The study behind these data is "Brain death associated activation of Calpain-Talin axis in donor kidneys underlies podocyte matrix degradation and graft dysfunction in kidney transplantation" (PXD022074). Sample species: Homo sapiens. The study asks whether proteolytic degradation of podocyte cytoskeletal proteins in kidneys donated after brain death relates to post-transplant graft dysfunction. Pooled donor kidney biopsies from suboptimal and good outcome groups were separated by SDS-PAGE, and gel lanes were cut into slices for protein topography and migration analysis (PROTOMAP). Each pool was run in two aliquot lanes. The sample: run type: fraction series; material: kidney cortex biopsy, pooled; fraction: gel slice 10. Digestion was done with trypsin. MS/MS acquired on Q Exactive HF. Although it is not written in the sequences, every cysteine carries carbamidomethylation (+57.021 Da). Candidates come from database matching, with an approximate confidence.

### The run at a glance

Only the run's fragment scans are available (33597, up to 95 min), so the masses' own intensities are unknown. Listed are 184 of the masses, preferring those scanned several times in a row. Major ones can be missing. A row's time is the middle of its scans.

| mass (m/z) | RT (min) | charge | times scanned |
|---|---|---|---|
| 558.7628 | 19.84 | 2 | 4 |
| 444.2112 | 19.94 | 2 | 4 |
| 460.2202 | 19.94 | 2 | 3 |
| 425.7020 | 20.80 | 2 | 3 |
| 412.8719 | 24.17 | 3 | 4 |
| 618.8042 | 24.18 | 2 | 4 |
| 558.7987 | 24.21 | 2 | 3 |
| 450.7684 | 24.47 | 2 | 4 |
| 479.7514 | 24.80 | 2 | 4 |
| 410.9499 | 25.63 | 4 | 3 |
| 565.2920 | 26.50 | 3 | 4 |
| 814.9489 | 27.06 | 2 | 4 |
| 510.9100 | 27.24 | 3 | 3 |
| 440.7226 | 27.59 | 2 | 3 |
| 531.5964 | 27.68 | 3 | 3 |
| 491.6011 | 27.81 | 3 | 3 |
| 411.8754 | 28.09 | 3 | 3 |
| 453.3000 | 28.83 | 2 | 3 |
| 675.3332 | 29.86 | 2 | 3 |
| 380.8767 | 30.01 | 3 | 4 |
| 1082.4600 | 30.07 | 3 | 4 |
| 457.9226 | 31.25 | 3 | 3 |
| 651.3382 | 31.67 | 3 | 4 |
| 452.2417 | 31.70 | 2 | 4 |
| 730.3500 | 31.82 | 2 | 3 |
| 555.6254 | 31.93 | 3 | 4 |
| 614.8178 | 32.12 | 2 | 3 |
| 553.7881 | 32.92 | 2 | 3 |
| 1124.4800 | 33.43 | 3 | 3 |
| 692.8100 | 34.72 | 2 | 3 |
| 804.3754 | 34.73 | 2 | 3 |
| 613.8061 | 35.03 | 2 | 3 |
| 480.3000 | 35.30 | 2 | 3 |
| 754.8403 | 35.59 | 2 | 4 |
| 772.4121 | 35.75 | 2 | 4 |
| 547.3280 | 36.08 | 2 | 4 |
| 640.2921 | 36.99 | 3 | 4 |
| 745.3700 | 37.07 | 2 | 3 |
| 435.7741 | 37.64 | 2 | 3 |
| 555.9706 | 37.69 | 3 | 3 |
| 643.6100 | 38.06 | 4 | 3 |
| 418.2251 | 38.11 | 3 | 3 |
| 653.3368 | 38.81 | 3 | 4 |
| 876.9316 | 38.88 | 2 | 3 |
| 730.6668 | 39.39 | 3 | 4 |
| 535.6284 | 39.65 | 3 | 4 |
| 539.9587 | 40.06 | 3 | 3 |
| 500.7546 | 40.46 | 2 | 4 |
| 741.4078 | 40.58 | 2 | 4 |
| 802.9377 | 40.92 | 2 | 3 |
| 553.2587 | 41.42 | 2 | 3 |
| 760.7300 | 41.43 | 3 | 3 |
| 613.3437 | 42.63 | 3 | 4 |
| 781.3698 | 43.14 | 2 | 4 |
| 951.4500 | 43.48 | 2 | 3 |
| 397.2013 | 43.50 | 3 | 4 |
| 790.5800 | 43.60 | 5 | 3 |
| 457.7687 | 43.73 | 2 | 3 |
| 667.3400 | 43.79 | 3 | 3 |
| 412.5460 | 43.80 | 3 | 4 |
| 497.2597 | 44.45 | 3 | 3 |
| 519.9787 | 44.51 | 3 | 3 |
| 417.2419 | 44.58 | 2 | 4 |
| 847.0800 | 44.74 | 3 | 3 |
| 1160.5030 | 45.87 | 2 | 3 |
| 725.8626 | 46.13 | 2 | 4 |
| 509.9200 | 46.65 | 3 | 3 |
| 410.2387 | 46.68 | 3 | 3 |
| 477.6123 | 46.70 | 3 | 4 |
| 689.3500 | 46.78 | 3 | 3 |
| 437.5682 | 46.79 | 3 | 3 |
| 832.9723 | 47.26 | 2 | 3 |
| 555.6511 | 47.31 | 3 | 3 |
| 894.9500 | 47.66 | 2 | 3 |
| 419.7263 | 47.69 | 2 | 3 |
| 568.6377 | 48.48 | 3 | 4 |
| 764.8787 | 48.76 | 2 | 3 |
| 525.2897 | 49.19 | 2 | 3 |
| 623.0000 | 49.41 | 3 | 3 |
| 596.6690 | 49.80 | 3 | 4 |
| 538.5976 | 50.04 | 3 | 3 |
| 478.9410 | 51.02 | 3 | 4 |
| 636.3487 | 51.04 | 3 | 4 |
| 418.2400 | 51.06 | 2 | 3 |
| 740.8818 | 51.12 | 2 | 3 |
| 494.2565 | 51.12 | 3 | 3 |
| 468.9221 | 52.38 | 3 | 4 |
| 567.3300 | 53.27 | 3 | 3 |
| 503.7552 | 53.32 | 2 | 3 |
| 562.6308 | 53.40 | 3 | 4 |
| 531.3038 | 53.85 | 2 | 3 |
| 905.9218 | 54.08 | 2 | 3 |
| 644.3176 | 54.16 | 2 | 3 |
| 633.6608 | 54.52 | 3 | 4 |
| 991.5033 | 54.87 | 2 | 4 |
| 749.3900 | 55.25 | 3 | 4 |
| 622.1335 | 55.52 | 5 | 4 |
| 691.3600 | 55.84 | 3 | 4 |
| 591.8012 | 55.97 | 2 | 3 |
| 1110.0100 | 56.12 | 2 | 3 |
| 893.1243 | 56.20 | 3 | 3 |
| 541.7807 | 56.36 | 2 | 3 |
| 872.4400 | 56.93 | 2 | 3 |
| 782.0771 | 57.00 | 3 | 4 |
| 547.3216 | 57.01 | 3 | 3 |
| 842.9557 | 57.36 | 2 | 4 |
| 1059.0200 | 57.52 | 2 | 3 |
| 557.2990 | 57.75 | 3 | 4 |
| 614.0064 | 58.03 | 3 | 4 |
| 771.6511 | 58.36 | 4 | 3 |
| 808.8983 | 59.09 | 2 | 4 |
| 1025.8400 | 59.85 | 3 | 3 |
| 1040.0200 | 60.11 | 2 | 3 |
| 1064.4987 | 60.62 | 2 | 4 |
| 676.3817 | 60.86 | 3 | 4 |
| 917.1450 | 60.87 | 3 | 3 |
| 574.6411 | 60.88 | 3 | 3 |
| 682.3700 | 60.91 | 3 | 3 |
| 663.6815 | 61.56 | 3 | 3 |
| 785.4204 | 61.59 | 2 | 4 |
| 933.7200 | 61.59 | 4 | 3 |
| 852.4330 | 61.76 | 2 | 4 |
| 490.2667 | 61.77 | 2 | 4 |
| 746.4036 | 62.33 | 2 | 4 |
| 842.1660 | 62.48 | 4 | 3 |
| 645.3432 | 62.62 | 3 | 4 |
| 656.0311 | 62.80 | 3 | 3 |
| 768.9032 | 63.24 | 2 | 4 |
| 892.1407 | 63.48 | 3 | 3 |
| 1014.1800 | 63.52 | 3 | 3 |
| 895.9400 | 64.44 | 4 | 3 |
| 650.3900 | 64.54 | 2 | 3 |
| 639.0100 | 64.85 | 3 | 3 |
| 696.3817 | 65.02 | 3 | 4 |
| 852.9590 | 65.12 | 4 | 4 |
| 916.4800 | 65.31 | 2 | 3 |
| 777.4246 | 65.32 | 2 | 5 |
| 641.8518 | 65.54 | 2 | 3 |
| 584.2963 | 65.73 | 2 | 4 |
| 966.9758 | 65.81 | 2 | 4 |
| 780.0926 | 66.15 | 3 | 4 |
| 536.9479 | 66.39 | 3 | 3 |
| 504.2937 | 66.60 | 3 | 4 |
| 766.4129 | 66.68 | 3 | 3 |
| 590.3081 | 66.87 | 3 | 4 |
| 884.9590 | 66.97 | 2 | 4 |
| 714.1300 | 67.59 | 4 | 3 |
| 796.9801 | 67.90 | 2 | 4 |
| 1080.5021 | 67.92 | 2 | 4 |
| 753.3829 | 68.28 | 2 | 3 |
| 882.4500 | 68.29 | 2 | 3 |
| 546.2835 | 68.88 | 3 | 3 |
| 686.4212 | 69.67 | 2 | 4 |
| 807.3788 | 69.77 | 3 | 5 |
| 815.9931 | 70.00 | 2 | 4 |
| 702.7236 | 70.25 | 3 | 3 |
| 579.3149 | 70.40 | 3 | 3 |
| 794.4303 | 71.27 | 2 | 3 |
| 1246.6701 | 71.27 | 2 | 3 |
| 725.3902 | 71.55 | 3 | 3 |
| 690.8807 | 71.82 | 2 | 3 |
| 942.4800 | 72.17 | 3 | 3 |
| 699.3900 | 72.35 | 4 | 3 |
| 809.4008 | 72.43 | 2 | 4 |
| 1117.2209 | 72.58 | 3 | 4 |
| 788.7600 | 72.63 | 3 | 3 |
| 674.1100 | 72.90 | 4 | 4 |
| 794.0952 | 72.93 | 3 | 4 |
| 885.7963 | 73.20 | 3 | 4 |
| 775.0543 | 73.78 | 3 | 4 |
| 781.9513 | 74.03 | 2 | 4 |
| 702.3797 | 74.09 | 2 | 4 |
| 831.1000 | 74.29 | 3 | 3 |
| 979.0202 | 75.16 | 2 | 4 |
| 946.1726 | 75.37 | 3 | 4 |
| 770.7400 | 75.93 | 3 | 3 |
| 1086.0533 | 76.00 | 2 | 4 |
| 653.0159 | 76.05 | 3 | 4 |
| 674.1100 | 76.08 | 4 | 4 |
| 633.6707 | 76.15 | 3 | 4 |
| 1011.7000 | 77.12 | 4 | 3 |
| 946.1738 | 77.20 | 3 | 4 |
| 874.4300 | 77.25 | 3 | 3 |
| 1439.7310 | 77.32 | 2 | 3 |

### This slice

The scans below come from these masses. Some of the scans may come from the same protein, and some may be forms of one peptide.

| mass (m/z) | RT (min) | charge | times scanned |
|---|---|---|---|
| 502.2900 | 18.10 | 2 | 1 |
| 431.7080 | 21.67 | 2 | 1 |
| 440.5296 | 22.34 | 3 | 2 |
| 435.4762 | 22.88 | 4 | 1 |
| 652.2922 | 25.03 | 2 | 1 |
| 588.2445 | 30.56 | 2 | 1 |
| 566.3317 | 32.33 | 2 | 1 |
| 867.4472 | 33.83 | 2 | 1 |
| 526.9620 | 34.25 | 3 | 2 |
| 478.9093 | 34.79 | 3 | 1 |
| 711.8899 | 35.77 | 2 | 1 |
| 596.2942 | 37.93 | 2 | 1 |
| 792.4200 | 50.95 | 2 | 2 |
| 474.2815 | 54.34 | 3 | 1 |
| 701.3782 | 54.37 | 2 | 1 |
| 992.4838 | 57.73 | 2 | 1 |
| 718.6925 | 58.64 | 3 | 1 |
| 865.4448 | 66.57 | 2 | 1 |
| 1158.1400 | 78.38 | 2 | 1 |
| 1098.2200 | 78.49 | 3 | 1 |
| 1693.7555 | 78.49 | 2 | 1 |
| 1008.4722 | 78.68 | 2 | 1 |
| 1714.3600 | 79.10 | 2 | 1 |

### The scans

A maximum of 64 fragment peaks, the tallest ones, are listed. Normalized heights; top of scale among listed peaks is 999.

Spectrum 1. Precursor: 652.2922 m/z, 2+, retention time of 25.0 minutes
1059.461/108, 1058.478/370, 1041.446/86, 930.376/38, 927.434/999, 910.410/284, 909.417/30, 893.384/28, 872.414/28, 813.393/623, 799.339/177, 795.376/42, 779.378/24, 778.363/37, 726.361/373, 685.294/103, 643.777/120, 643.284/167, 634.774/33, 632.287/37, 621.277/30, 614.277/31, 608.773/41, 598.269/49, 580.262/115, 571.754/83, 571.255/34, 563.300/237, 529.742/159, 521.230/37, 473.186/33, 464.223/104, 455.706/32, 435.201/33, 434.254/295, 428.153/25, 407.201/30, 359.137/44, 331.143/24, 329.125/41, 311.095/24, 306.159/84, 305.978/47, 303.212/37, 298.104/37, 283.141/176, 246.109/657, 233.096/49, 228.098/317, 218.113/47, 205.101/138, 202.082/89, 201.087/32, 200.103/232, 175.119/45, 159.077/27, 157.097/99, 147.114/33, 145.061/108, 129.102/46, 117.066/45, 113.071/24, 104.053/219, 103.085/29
Peaks accounted for:
m/z 147.11: y1 +K
m/z 303.21: y2 +R
m/z 434.25: y3 +M
m/z 563.30: y4 +E
m/z 726.36: y5 +Y
m/z 813.39: y6 +S
m/z 407.20: y6++
m/z 927.43: y7 +N
m/z 464.22: y7++
m/z 1058.48: y8 +M
m/z 529.74: y8++
m/z 580.26: y9++ +T
m/z 608.77: y10++ +G
m/z 145.06: b2 +SG
m/z 246.11: b3 +T
m/z 129.10: y1-H2O
m/z 795.38: y6-H2O
m/z 909.42: y7-H2O
m/z 910.41: y7-NH3
m/z 455.71: y7-NH3++
m/z 1041.45: y8-NH3
m/z 521.23: y8-NH3++
m/z 571.26: y9-H2O++
m/z 571.75: y9-NH3++
m/z 228.10: b3-H2O
m/z 359.14: b4-H2O
m/z 473.19: b5-H2O
m/z 117.07: a2
m/z 218.11: a3
m/z 643.28: p-H2O++
m/z 643.78: p-NH3++
m/z 159.08: internal GT
m/z 202.08: internal NS
m/z 205.10: internal TM-CO
m/z 233.10: internal TM
m/z 104.05: imm(M)
Proposed peptides:
* SGTMNSYEMRK | 99%

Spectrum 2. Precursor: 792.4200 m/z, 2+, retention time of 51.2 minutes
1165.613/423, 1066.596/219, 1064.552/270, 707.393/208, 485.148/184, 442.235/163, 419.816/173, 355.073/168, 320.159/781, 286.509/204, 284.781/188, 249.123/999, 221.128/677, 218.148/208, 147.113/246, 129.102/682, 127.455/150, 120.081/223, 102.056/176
Peaks accounted for:
m/z 147.11: y1 +K
m/z 218.15: y2 +A
m/z 1064.55: y9
m/z 1165.61: y10 +T
m/z 249.12: b2 +TF
m/z 320.16: b3 +A
m/z 129.10: y1-H2O
m/z 221.13: a2
m/z 102.06: imm(E)
m/z 120.08: imm(F)
Proposed peptides:
* TFAVTDELVFKDAK | 90%

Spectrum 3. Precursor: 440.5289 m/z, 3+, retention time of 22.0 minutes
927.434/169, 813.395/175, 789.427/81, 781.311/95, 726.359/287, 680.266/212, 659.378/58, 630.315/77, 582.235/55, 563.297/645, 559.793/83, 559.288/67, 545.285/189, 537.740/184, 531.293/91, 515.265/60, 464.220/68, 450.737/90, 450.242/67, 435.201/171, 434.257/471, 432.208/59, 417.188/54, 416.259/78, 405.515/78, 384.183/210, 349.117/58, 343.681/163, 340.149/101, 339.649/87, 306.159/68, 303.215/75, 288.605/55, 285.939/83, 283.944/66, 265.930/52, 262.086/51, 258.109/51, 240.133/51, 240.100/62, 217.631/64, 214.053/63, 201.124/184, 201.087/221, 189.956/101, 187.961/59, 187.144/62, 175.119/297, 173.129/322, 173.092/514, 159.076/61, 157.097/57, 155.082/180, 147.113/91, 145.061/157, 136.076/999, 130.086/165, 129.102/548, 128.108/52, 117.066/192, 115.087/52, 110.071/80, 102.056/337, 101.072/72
Against scan 1, this peptide measures about 16.00 Da heavier. Recurring here: that scan's y1, y2, y3, y4, y5, y6, y7 and y7++. Moved by the same mass, divided by the ion's charge: that scan's y8++ to 537.74.
Peaks accounted for:
m/z 147.11: y1 +K
m/z 303.22: y2 +R
m/z 434.26: y3 +M
m/z 217.63: y3++
m/z 563.30: y4 +E
m/z 726.36: y5 +Y
m/z 813.40: y6 +S
m/z 927.43: y7 +N
m/z 464.22: y7++
m/z 537.74: y8++ +M[+15.9949]
m/z 145.06: b2 +SG
m/z 129.10: y1-H2O
m/z 130.09: y1-NH3
m/z 545.29: y4-H2O
m/z 117.07: a2
m/z 159.08: internal GT
m/z 262.09: internal M[+15.9949]N
m/z 349.12: internal M[+15.9949]NS
m/z 417.19: internal EMR
m/z 102.06: imm(E)
m/z 136.08: imm(Y)
Proposed peptides:
* SGTM[+15.9949]NSYEMRK | 99%

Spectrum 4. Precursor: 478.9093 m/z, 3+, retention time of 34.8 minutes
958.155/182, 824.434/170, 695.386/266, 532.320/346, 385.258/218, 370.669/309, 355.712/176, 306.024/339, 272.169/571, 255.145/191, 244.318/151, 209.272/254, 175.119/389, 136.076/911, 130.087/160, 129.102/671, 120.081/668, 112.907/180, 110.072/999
Peaks accounted for:
m/z 175.12: y1 +R
m/z 272.17: y2 +P
m/z 385.26: y3 +L
m/z 532.32: y4 +F
m/z 695.39: y5 +Y
m/z 824.43: y6 +E
m/z 370.67: b6++
m/z 255.15: y2-NH3
m/z 110.07: imm(H)
m/z 120.08: imm(F)
m/z 136.08: imm(Y)
Proposed peptides:
* SRHTEEYFLPR | 99%

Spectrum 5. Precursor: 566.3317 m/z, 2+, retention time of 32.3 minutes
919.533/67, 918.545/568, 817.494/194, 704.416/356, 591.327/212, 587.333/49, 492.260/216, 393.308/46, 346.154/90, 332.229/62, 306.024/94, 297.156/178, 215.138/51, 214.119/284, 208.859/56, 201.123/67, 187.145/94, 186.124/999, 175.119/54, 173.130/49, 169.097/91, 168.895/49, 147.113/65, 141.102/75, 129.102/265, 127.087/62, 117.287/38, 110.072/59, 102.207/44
Peaks accounted for:
m/z 147.11: y1 +K
m/z 332.23: y3 +GK
m/z 492.26: y4 +C
m/z 591.33: y5 +V
m/z 704.42: y6 +L
m/z 817.49: y7 +L
m/z 918.55: y8 +T
m/z 214.12: b2 +NV
m/z 129.10: y1-H2O
m/z 297.16: b3-H2O
m/z 186.12: a2
m/z 173.13: internal VT-CO
m/z 187.15: internal TL-CO
m/z 201.12: internal VT
m/z 215.14: internal TL
m/z 346.15: internal CGK
Proposed peptides:
* NVTLLVCGKK | 99%

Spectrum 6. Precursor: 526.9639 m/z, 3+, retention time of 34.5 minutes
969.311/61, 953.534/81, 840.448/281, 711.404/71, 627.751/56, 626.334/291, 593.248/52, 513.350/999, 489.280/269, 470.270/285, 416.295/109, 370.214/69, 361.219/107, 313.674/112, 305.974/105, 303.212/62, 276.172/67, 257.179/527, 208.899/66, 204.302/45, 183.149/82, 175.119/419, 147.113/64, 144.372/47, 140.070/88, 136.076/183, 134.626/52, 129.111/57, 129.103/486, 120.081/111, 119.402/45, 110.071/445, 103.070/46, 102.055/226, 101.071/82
Peaks accounted for:
m/z 175.12: y1 +R
m/z 361.22: y3 +SV
m/z 489.28: y4 +Q
m/z 626.33: y5 +H
m/z 313.67: y5++
m/z 370.21: y6++ +L
m/z 470.27: b4
m/z 711.40: b6 +IQ
m/z 840.45: b7 +E
m/z 953.53: b8 +L
m/z 129.11: a1
m/z 101.07: imm(Q)
m/z 102.06: imm(E)
m/z 110.07: imm(H)
Proposed peptides:
* RLAEIQELHQSVR | 99%

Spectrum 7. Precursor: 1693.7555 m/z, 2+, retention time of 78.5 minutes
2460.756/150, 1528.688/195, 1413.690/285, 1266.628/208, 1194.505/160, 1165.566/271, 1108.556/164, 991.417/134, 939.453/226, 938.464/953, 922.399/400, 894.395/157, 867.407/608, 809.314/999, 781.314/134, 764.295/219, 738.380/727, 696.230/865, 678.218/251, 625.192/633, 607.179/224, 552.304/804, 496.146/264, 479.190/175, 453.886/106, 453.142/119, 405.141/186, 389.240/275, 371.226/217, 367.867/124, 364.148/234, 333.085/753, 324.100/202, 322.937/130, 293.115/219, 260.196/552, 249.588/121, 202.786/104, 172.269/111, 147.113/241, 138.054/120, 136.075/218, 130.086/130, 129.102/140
Peaks accounted for:
m/z 147.11: y1 +K
m/z 260.20: y2 +L
m/z 389.24: y3 +E
m/z 552.30: y4 +Y
m/z 738.38: y5 +W
m/z 938.46: y7 +AE
m/z 1108.56: y9 +GI
m/z 1165.57: y10 +G
m/z 1266.63: y11 +T
m/z 1413.69: y12 +F
m/z 809.31: b7
m/z 922.40: b8 +L
m/z 1194.51: b12
m/z 129.10: y1-H2O
m/z 130.09: y1-NH3
m/z 371.23: y3-H2O
m/z 894.40: y15-NH3++
m/z 991.42: b9-H2O
m/z 781.31: a7
m/z 293.12: internal YE
m/z 324.10: internal CY
m/z 333.09: internal N[+0.9840]GC
m/z 364.15: internal YEA
m/z 453.14: internal CYE
m/z 479.19: internal EWY
m/z 496.15: internal N[+0.9840]GCY
m/z 136.08: imm(Y)
Proposed peptides:
* IN[+0.9840]GCYEALSGGATTEGFEDFTGGIAEWYELK | 80%

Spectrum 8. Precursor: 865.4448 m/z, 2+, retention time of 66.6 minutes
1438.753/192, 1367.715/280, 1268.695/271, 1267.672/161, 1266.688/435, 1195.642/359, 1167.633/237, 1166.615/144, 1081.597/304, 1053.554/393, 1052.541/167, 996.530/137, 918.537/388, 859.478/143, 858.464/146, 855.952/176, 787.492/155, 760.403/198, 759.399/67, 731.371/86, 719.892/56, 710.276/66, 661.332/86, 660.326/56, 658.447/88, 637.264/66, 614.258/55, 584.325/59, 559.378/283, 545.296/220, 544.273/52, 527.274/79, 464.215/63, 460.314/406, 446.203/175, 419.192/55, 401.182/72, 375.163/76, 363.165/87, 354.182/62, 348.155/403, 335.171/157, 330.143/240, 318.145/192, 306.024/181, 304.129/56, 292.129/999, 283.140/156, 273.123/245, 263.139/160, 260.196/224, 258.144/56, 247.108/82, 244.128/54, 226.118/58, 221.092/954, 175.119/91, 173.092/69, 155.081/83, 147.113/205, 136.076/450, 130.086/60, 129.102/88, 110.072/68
Peaks accounted for:
m/z 147.11: y1 +K
m/z 260.20: y2 +L
m/z 460.31: y4 +SL
m/z 559.38: y5 +V
m/z 658.45: y6 +V
m/z 787.49: y7 +E
m/z 918.54: y8 +M
m/z 1081.60: y9 +Y
m/z 1195.64: y10 +N
m/z 1266.69: y11 +A
m/z 1367.72: y12 +T
m/z 1438.75: y13 +A
m/z 719.89: y13++
m/z 221.09: b2 +YG
m/z 292.13: b3 +A
m/z 363.17: b4 +A
m/z 464.22: b5 +T
m/z 129.10: y1-H2O
m/z 130.09: y1-NH3
m/z 446.20: b5-H2O
m/z 335.17: a4
m/z 155.08: internal AT-H2O
m/z 173.09: internal AT
m/z 226.12: internal AAT-H2O
m/z 244.13: internal AAT
m/z 136.08: imm(Y)
Proposed peptides:
* YGAATANYMEVVSLLK | 99%

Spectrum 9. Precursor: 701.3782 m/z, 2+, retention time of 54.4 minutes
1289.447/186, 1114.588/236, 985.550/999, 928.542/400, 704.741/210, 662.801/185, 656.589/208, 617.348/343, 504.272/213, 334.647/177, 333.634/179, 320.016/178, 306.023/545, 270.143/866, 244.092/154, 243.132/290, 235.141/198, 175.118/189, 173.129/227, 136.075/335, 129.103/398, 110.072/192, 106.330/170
Peaks accounted for:
m/z 504.27: y4
m/z 617.35: y5 +L
m/z 928.54: y8 +PTI
m/z 985.55: y9 +G
m/z 1114.59: y10 +E
m/z 129.10: y1-H2O
m/z 270.14: b3-H2O
m/z 243.13: internal LE
Proposed peptides:
* SSLEGPTILDIEK | 90%

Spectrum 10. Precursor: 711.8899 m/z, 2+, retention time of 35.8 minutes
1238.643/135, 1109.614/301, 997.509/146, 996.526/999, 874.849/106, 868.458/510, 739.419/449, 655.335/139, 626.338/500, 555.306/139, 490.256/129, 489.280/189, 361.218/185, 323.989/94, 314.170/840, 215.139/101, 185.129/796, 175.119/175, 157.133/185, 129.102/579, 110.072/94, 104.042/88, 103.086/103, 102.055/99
Against scan 6, this peptide measures about 156.10 Da lighter. Shared peaks include scan 6's y1, y3, y4 and y5. Shifted by that mass: that scan's b4 to 314.17 (b3 here), b6 to 555.31 (b5 here).
Peaks accounted for:
m/z 175.12: y1 +R
m/z 361.22: y3 +SV
m/z 489.28: y4 +Q
m/z 626.34: y5 +H
m/z 739.42: y6 +L
m/z 868.46: y7 +E
m/z 996.53: y8 +Q
m/z 1109.61: y9 +I
m/z 1238.64: y10 +E
m/z 655.34: y11++ +A
m/z 185.13: b2 +LA
m/z 314.17: b3 +E
m/z 555.31: b5 +IQ
m/z 490.26: y8-NH3++
m/z 157.13: a2
m/z 102.06: imm(E)
m/z 110.07: imm(H)
Proposed peptides:
* LAEIQELHQSVR | 99%

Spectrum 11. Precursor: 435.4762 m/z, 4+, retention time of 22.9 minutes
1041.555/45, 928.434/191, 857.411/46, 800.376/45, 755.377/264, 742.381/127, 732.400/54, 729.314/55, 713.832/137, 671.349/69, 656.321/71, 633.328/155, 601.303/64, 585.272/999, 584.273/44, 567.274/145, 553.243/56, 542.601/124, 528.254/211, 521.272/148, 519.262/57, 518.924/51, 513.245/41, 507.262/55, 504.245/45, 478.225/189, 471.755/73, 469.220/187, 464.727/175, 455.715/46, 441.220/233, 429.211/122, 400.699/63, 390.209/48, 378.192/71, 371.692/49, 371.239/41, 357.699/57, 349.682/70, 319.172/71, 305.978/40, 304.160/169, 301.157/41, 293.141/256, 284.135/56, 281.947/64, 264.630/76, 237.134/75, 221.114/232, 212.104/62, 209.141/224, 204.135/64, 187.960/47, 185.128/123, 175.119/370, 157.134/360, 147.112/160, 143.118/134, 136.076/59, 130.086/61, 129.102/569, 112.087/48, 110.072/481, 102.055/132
Peaks accounted for: nothing assigned
Proposed peptides: not identified

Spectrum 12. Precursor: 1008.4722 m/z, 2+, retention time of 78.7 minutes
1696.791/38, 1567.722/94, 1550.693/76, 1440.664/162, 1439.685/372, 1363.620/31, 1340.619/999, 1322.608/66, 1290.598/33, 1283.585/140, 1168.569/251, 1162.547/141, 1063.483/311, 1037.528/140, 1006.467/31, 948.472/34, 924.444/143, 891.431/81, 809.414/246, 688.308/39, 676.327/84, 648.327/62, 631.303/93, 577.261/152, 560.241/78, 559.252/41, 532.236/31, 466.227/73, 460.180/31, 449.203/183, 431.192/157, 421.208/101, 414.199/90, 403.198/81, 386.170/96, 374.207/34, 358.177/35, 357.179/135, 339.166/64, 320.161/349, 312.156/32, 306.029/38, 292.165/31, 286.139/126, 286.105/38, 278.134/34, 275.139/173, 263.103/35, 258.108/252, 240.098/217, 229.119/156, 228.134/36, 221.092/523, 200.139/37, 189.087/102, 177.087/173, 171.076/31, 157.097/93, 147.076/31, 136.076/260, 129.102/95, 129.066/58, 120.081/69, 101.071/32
Peaks accounted for:
m/z 177.09: y2 +SA
m/z 278.13: y3 +T
m/z 809.41: y7
m/z 924.44: y8 +D
m/z 1037.53: y9 +I
m/z 1168.57: y10 +M
m/z 1283.59: y11 +D
m/z 1340.62: y12 +G
m/z 1439.69: y13 +V
m/z 1696.79: y15 +EQ
m/z 221.09: b2 +YG
m/z 320.16: b3 +V
m/z 449.20: b4 +E
m/z 577.26: b5 +Q
m/z 676.33: b6 +V
m/z 1363.62: b12
m/z 1322.61: y12-H2O
m/z 431.19: b4-H2O
m/z 559.25: b5-H2O
m/z 560.24: b5-NH3
m/z 292.17: a3
m/z 421.21: a4
m/z 129.10: internal GV-CO
m/z 157.10: internal GV
m/z 171.08: internal TS-H2O
m/z 189.09: internal TS
m/z 200.14: internal QV-CO
m/z 228.13: internal QV
m/z 229.12: internal VE
m/z 240.10: internal EQ-H2O
m/z 258.11: internal EQ
m/z 263.10: internal FD
m/z 286.14: internal GVE
m/z 339.17: internal VEQ-H2O
m/z 357.18: internal VEQ
m/z 414.20: internal GVEQ
m/z 101.07: imm(Q)
m/z 120.08: imm(F)
m/z 136.08: imm(Y)
Proposed peptides:
* YGVEQVGDMIDRLFDTSA | 99%

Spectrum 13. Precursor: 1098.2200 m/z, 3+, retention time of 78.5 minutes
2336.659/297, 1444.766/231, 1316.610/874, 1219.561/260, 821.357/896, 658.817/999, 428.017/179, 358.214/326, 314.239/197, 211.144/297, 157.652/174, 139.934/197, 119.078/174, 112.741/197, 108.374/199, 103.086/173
Peaks accounted for:
m/z 821.36: y6
m/z 1219.56: y10
m/z 1316.61: y11 +P
m/z 658.82: y11++
m/z 1444.77: y24-NH3++
m/z 211.14: internal LP
m/z 358.21: internal PLF
Proposed peptides:
* AEDASKFELCQLLPLFLPPTTVPPECYR selected as M+1 | 55%

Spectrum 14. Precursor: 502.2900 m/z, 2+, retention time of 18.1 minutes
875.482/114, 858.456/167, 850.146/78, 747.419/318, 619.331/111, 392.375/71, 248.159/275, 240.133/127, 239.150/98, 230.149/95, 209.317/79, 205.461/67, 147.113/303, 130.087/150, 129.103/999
Peaks accounted for:
m/z 147.11: y1 +K
m/z 248.16: y2 +T
m/z 619.33: y5 +EEI
m/z 747.42: y6 +K
m/z 875.48: y7 +Q
m/z 129.10: y1-H2O
m/z 130.09: y1-NH3
m/z 230.15: y2-H2O
m/z 858.46: y7-NH3
m/z 239.15: b2-H2O
m/z 240.13: b2-NH3
Proposed peptides:
* KQKEEITK | 90%

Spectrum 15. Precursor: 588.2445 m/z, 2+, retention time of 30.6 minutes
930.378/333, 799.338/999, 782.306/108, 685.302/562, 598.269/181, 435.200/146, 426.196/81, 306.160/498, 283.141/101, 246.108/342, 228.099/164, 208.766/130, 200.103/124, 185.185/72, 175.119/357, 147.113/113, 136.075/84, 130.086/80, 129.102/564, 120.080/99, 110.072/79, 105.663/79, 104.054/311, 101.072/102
Against scan 1, the neutral mass is about 128.10 Da lighter. Shared peaks include that scan's b3. Shifted by that mass: that scan's y2 to 175.12 (y1 here), y3 to 306.16 (y2 here), y4 to 435.20 (y3 here), y5 to 598.27 (y4 here), y6 to 685.30 (y5 here).
Peaks accounted for:
m/z 175.12: y1 +R
m/z 306.16: y2 +M
m/z 435.20: y3 +E
m/z 598.27: y4 +Y
m/z 685.30: y5 +S
m/z 799.34: y6 +N
m/z 930.38: y7 +M
m/z 246.11: b3 +SGT
m/z 782.31: y6-NH3
m/z 228.10: b3-H2O
m/z 104.05: imm(M)
m/z 136.08: imm(Y)
Proposed peptides:
* SGTMNSYEMR | 99%

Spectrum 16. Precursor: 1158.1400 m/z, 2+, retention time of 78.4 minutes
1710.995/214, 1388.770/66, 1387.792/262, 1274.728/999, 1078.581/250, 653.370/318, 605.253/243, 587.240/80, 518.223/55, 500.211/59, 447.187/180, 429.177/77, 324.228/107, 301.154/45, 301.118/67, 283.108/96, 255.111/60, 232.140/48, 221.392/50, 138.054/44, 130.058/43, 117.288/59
Peaks accounted for:
m/z 232.14: y2 +GR
m/z 653.37: y6
m/z 1078.58: y10
m/z 1274.73: y12 +PV
m/z 1387.79: y13 +L
m/z 1711.00: y16 +PLL
m/z 447.19: b3 +[+42.0106]-EFQ
m/z 518.22: b4 +A
m/z 605.25: b5 +S
m/z 301.12: b2-H2O
m/z 429.18: b3-H2O
m/z 500.21: b4-H2O
m/z 587.24: b5-H2O
m/z 324.23: internal PLL
Proposed peptides:
* [+42.0106]-EFQASPLLLPVPTQVPQPVGR | 35%

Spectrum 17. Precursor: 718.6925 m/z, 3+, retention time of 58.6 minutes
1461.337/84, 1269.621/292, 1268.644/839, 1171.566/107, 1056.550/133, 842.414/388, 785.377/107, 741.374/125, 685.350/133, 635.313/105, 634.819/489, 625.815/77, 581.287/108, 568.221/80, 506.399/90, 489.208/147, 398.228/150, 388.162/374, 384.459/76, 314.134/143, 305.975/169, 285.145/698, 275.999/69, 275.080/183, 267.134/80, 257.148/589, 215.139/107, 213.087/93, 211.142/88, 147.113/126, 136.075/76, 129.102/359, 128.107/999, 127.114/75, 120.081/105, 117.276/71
Peaks accounted for:
m/z 147.11: y1 +K
m/z 741.37: y6
m/z 842.41: y7 +T
m/z 1056.55: y9 +TL
m/z 1171.57: y10 +D
m/z 1268.64: y11 +P
m/z 634.82: y11++
m/z 685.35: y12++ +T
m/z 285.15: b2 +[+42.0106]-LE
m/z 398.23: b3 +I
m/z 785.38: b6 +CNL
m/z 129.10: y1-H2O
m/z 625.82: y11-H2O++
m/z 267.13: b2-H2O
m/z 128.11: a1
m/z 257.15: a2
m/z 213.09: internal PD
m/z 215.14: internal LT
m/z 275.08: internal CN
m/z 314.13: internal TPD
m/z 388.16: internal ICN
m/z 489.21: internal CNLT
m/z 136.08: imm(Y)
Proposed peptides:
* [+42.0106]-LEICNLTPDTLTSDTYKK | 85%

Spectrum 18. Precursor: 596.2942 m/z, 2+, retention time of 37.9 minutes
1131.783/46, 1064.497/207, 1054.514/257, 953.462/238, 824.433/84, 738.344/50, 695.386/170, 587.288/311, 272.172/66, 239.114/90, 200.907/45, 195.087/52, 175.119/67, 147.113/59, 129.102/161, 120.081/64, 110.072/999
Relative to scan 4, this peptide measures about 243.13 Da lighter. Recurring here: scan 4's y1, y2, y5 and y6.
Peaks accounted for:
m/z 175.12: y1 +R
m/z 272.17: y2 +P
m/z 695.39: y5 +YFL
m/z 824.43: y6 +E
m/z 953.46: y7 +E
m/z 1054.51: y8 +T
m/z 239.11: b2 +HT
m/z 587.29: p-H2O++
m/z 110.07: imm(H)
m/z 120.08: imm(F)
Proposed peptides:
* HTEEYFLPR | 99%

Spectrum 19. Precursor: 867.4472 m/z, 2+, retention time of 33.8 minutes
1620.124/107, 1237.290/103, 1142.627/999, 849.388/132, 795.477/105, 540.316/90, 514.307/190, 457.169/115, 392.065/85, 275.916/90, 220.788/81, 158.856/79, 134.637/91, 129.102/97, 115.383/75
Peaks accounted for:
m/z 514.31: y4
m/z 795.48: y7 +PAI
m/z 1142.63: y10 +PYS
Proposed peptides:
* SSSSSGVPYSPAIPNKR | 60%

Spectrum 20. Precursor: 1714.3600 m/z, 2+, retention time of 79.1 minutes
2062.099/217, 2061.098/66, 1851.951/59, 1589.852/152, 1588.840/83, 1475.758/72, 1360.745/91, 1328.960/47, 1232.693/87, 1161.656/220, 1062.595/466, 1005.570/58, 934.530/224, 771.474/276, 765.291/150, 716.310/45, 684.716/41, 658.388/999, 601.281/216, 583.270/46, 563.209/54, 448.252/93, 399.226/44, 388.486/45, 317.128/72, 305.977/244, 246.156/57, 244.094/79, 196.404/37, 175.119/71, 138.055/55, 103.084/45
Peaks accounted for:
m/z 175.12: y1 +R
m/z 246.16: y2 +A
m/z 448.25: y4 +TT
m/z 658.39: y6 +PL
m/z 771.47: y7 +L
m/z 934.53: y8 +Y
m/z 1005.57: y9 +A
m/z 1062.60: y10 +G
m/z 1161.66: y11 +V
m/z 1232.69: y12 +A
m/z 1360.75: y13 +Q
m/z 1475.76: y14 +D
m/z 1588.84: y15 +L
m/z 2061.10: y19
m/z 317.13: b3 +MAN
m/z 765.29: b7
m/z 244.09: internal NE
m/z 601.28: internal PSTLSD
m/z 1589.85: y15 M+1
m/z 2062.10: y19 M+1
Proposed peptides:
* MANEGFDPSTLSDPLYVLDQAVGAYLPLTTAR selected as M+2 | 85%
* MANEGFDPSTLSDPLYVLDQ[+0.9840]AVGAYLPLTTAR selected as M+1 | 10%
The 1 Da shift has two readings: isotope or deamidation.

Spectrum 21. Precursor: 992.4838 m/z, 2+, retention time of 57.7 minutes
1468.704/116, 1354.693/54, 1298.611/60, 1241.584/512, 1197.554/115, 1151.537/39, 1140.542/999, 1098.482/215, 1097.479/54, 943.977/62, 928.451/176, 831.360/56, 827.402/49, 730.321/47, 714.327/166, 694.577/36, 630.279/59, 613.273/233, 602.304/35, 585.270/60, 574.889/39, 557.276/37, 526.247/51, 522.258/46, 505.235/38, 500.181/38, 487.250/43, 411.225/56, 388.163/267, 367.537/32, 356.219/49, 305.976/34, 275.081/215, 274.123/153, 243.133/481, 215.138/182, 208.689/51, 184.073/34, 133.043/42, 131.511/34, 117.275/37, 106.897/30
Peaks accounted for:
m/z 411.23: y3 +TYK
m/z 526.25: y4 +D
m/z 613.27: y5 +S
m/z 714.33: y6 +T
m/z 827.40: y7 +L
m/z 928.45: y8 +T
m/z 522.26: y9++ +D
m/z 1140.54: y10 +P
m/z 1241.58: y11 +T
m/z 1354.69: y12 +L
m/z 1468.70: y13 +N
m/z 243.13: b2 +LE
m/z 356.22: b3 +I
m/z 215.14: a2
m/z 274.12: internal IC
m/z 275.08: internal CN
m/z 388.16: internal ICN
m/z 133.04: imm(C(cam))
Proposed peptides:
* LEICNLTPDTLTSDTYK | 99%

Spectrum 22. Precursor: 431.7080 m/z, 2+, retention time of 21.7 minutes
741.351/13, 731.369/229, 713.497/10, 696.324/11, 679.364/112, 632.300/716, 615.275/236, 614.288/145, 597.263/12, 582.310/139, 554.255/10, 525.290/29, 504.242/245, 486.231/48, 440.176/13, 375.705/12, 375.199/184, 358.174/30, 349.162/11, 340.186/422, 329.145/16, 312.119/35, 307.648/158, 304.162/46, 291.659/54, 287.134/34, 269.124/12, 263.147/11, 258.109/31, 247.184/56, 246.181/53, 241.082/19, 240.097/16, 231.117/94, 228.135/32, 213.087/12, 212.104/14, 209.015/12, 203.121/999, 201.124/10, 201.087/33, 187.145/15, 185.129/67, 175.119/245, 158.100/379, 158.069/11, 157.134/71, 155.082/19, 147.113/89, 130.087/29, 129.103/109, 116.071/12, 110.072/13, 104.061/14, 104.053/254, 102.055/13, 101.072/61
Peaks accounted for:
m/z 175.12: y1 +R
m/z 304.16: y2 +E
m/z 375.20: y3 +A
m/z 504.24: y4 +E
m/z 632.30: y5 +Q
m/z 731.37: y6 +V
m/z 231.12: b2 +MV
m/z 287.13: y2-NH3
m/z 358.17: y3-NH3
m/z 486.23: y4-H2O
m/z 614.29: y5-H2O
m/z 615.28: y5-NH3
m/z 307.65: y5-H2O++
m/z 203.12: a2
m/z 201.09: internal EA
m/z 228.14: internal VQ
m/z 240.10: internal QE-H2O
m/z 258.11: internal QE
m/z 329.15: internal QEA
m/z 101.07: imm(Q)
m/z 102.06: imm(E)
m/z 104.05: imm(M)
Proposed peptides:
* MVQEAER | 99%

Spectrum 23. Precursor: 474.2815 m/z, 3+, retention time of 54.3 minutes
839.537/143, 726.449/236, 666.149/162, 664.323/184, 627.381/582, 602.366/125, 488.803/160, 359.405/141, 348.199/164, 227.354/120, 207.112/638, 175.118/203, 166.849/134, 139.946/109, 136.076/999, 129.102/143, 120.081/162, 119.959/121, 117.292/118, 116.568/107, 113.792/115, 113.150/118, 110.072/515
Peaks accounted for:
m/z 175.12: y1 +R
m/z 627.38: y5
m/z 726.45: y6 +V
m/z 839.54: y7 +L
m/z 488.80: y8++ +H
m/z 348.20: b6++
m/z 207.11: a2
m/z 110.07: imm(H)
m/z 136.08: imm(Y)
Proposed peptides:
* YAPLHLVPLIER | 90%

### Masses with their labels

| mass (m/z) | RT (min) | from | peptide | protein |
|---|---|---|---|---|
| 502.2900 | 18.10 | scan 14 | KQKEEITK | CCDC22 |
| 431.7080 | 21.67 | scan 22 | MVQEAER | HSPA2 |
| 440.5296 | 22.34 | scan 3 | SGTM[+15.9949]NSYEMRK | CAPN2 |
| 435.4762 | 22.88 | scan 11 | not assigned | - |
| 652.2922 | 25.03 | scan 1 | SGTMNSYEMRK | CAPN2 |
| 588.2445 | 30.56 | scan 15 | SGTMNSYEMR | CAPN2 |
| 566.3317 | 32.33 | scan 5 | NVTLLVCGKK | PDZK1 (or a close relative) |
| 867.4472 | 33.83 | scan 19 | SSSSSGVPYSPAIPNKR (uncertain) | EXOC7, if the peptide is right |
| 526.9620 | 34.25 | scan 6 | RLAEIQELHQSVR | CCDC22 |
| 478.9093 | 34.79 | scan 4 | SRHTEEYFLPR | NADSYN1 |
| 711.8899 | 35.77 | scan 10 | LAEIQELHQSVR | CCDC22 |
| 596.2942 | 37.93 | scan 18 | HTEEYFLPR | NADSYN1 |
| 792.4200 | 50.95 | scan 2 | TFAVTDELVFKDAK | CCDC22 |
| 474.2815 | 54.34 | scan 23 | YAPLHLVPLIER | CYFIP1 (or a close relative) |
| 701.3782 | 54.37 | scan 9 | SSLEGPTILDIEK | CYFIP1 |
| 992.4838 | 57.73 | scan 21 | LEICNLTPDTLTSDTYK | CAPN2 |
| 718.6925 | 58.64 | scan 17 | [+42.0106]-LEICNLTPDTLTSDTYKK | CAPN2 |
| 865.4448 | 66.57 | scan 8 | YGAATANYMEVVSLLK | GPD2 |
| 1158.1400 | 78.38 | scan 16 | [+42.0106]-EFQASPLLLPVPTQVPQPVGR (only a guess) | CCDC22, if the peptide is right |
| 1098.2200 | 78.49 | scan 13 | AEDASKFELCQLLPLFLPPTTVPPECYR selected as M+1 (uncertain) | NCDN, if the peptide is right |
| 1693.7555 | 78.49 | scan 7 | IN[+0.9840]GCYEALSGGATTEGFEDFTGGIAEWYELK (uncertain) | CAPN2, if the peptide is right |
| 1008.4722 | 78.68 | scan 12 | YGVEQVGDMIDRLFDTSA | EXOC7 |
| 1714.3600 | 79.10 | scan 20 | MANEGFDPSTLSDPLYVLDQAVGAYLPLTTAR selected as M+2 | SLC27A3 |

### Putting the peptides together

- Scans 1, 3, 15, 17 and 21: 4 peptides of Calpain-2 catalytic subunit (CAPN2, P17655). These scans cover residues 338-355 and 619-629 of its 700 residues. Scan 7 may belong here too.
- Scans 2, 6, 10 and 14: 4 peptides of Coiled-coil domain-containing protein 22 (CCDC22, O60826). These scans cover residues 449-461, 506-513 and 535-548 of its 627 residues. Scan 16 may belong here too.
- Scans 4 and 18: 2 peptides of Glutamine-dependent NAD(+) synthetase (NADSYN1, Q6IA69). These scans cover residues 135-145 of its 706 residues.
- Scans 9 and 23: 2 peptides of Cytoplasmic FMR1-interacting protein 1 (CYFIP1, Q7L576). These scans cover residues 582-594 and 1054-1065 of its 1253 residues. 1 of the peptides could also come from a close relative.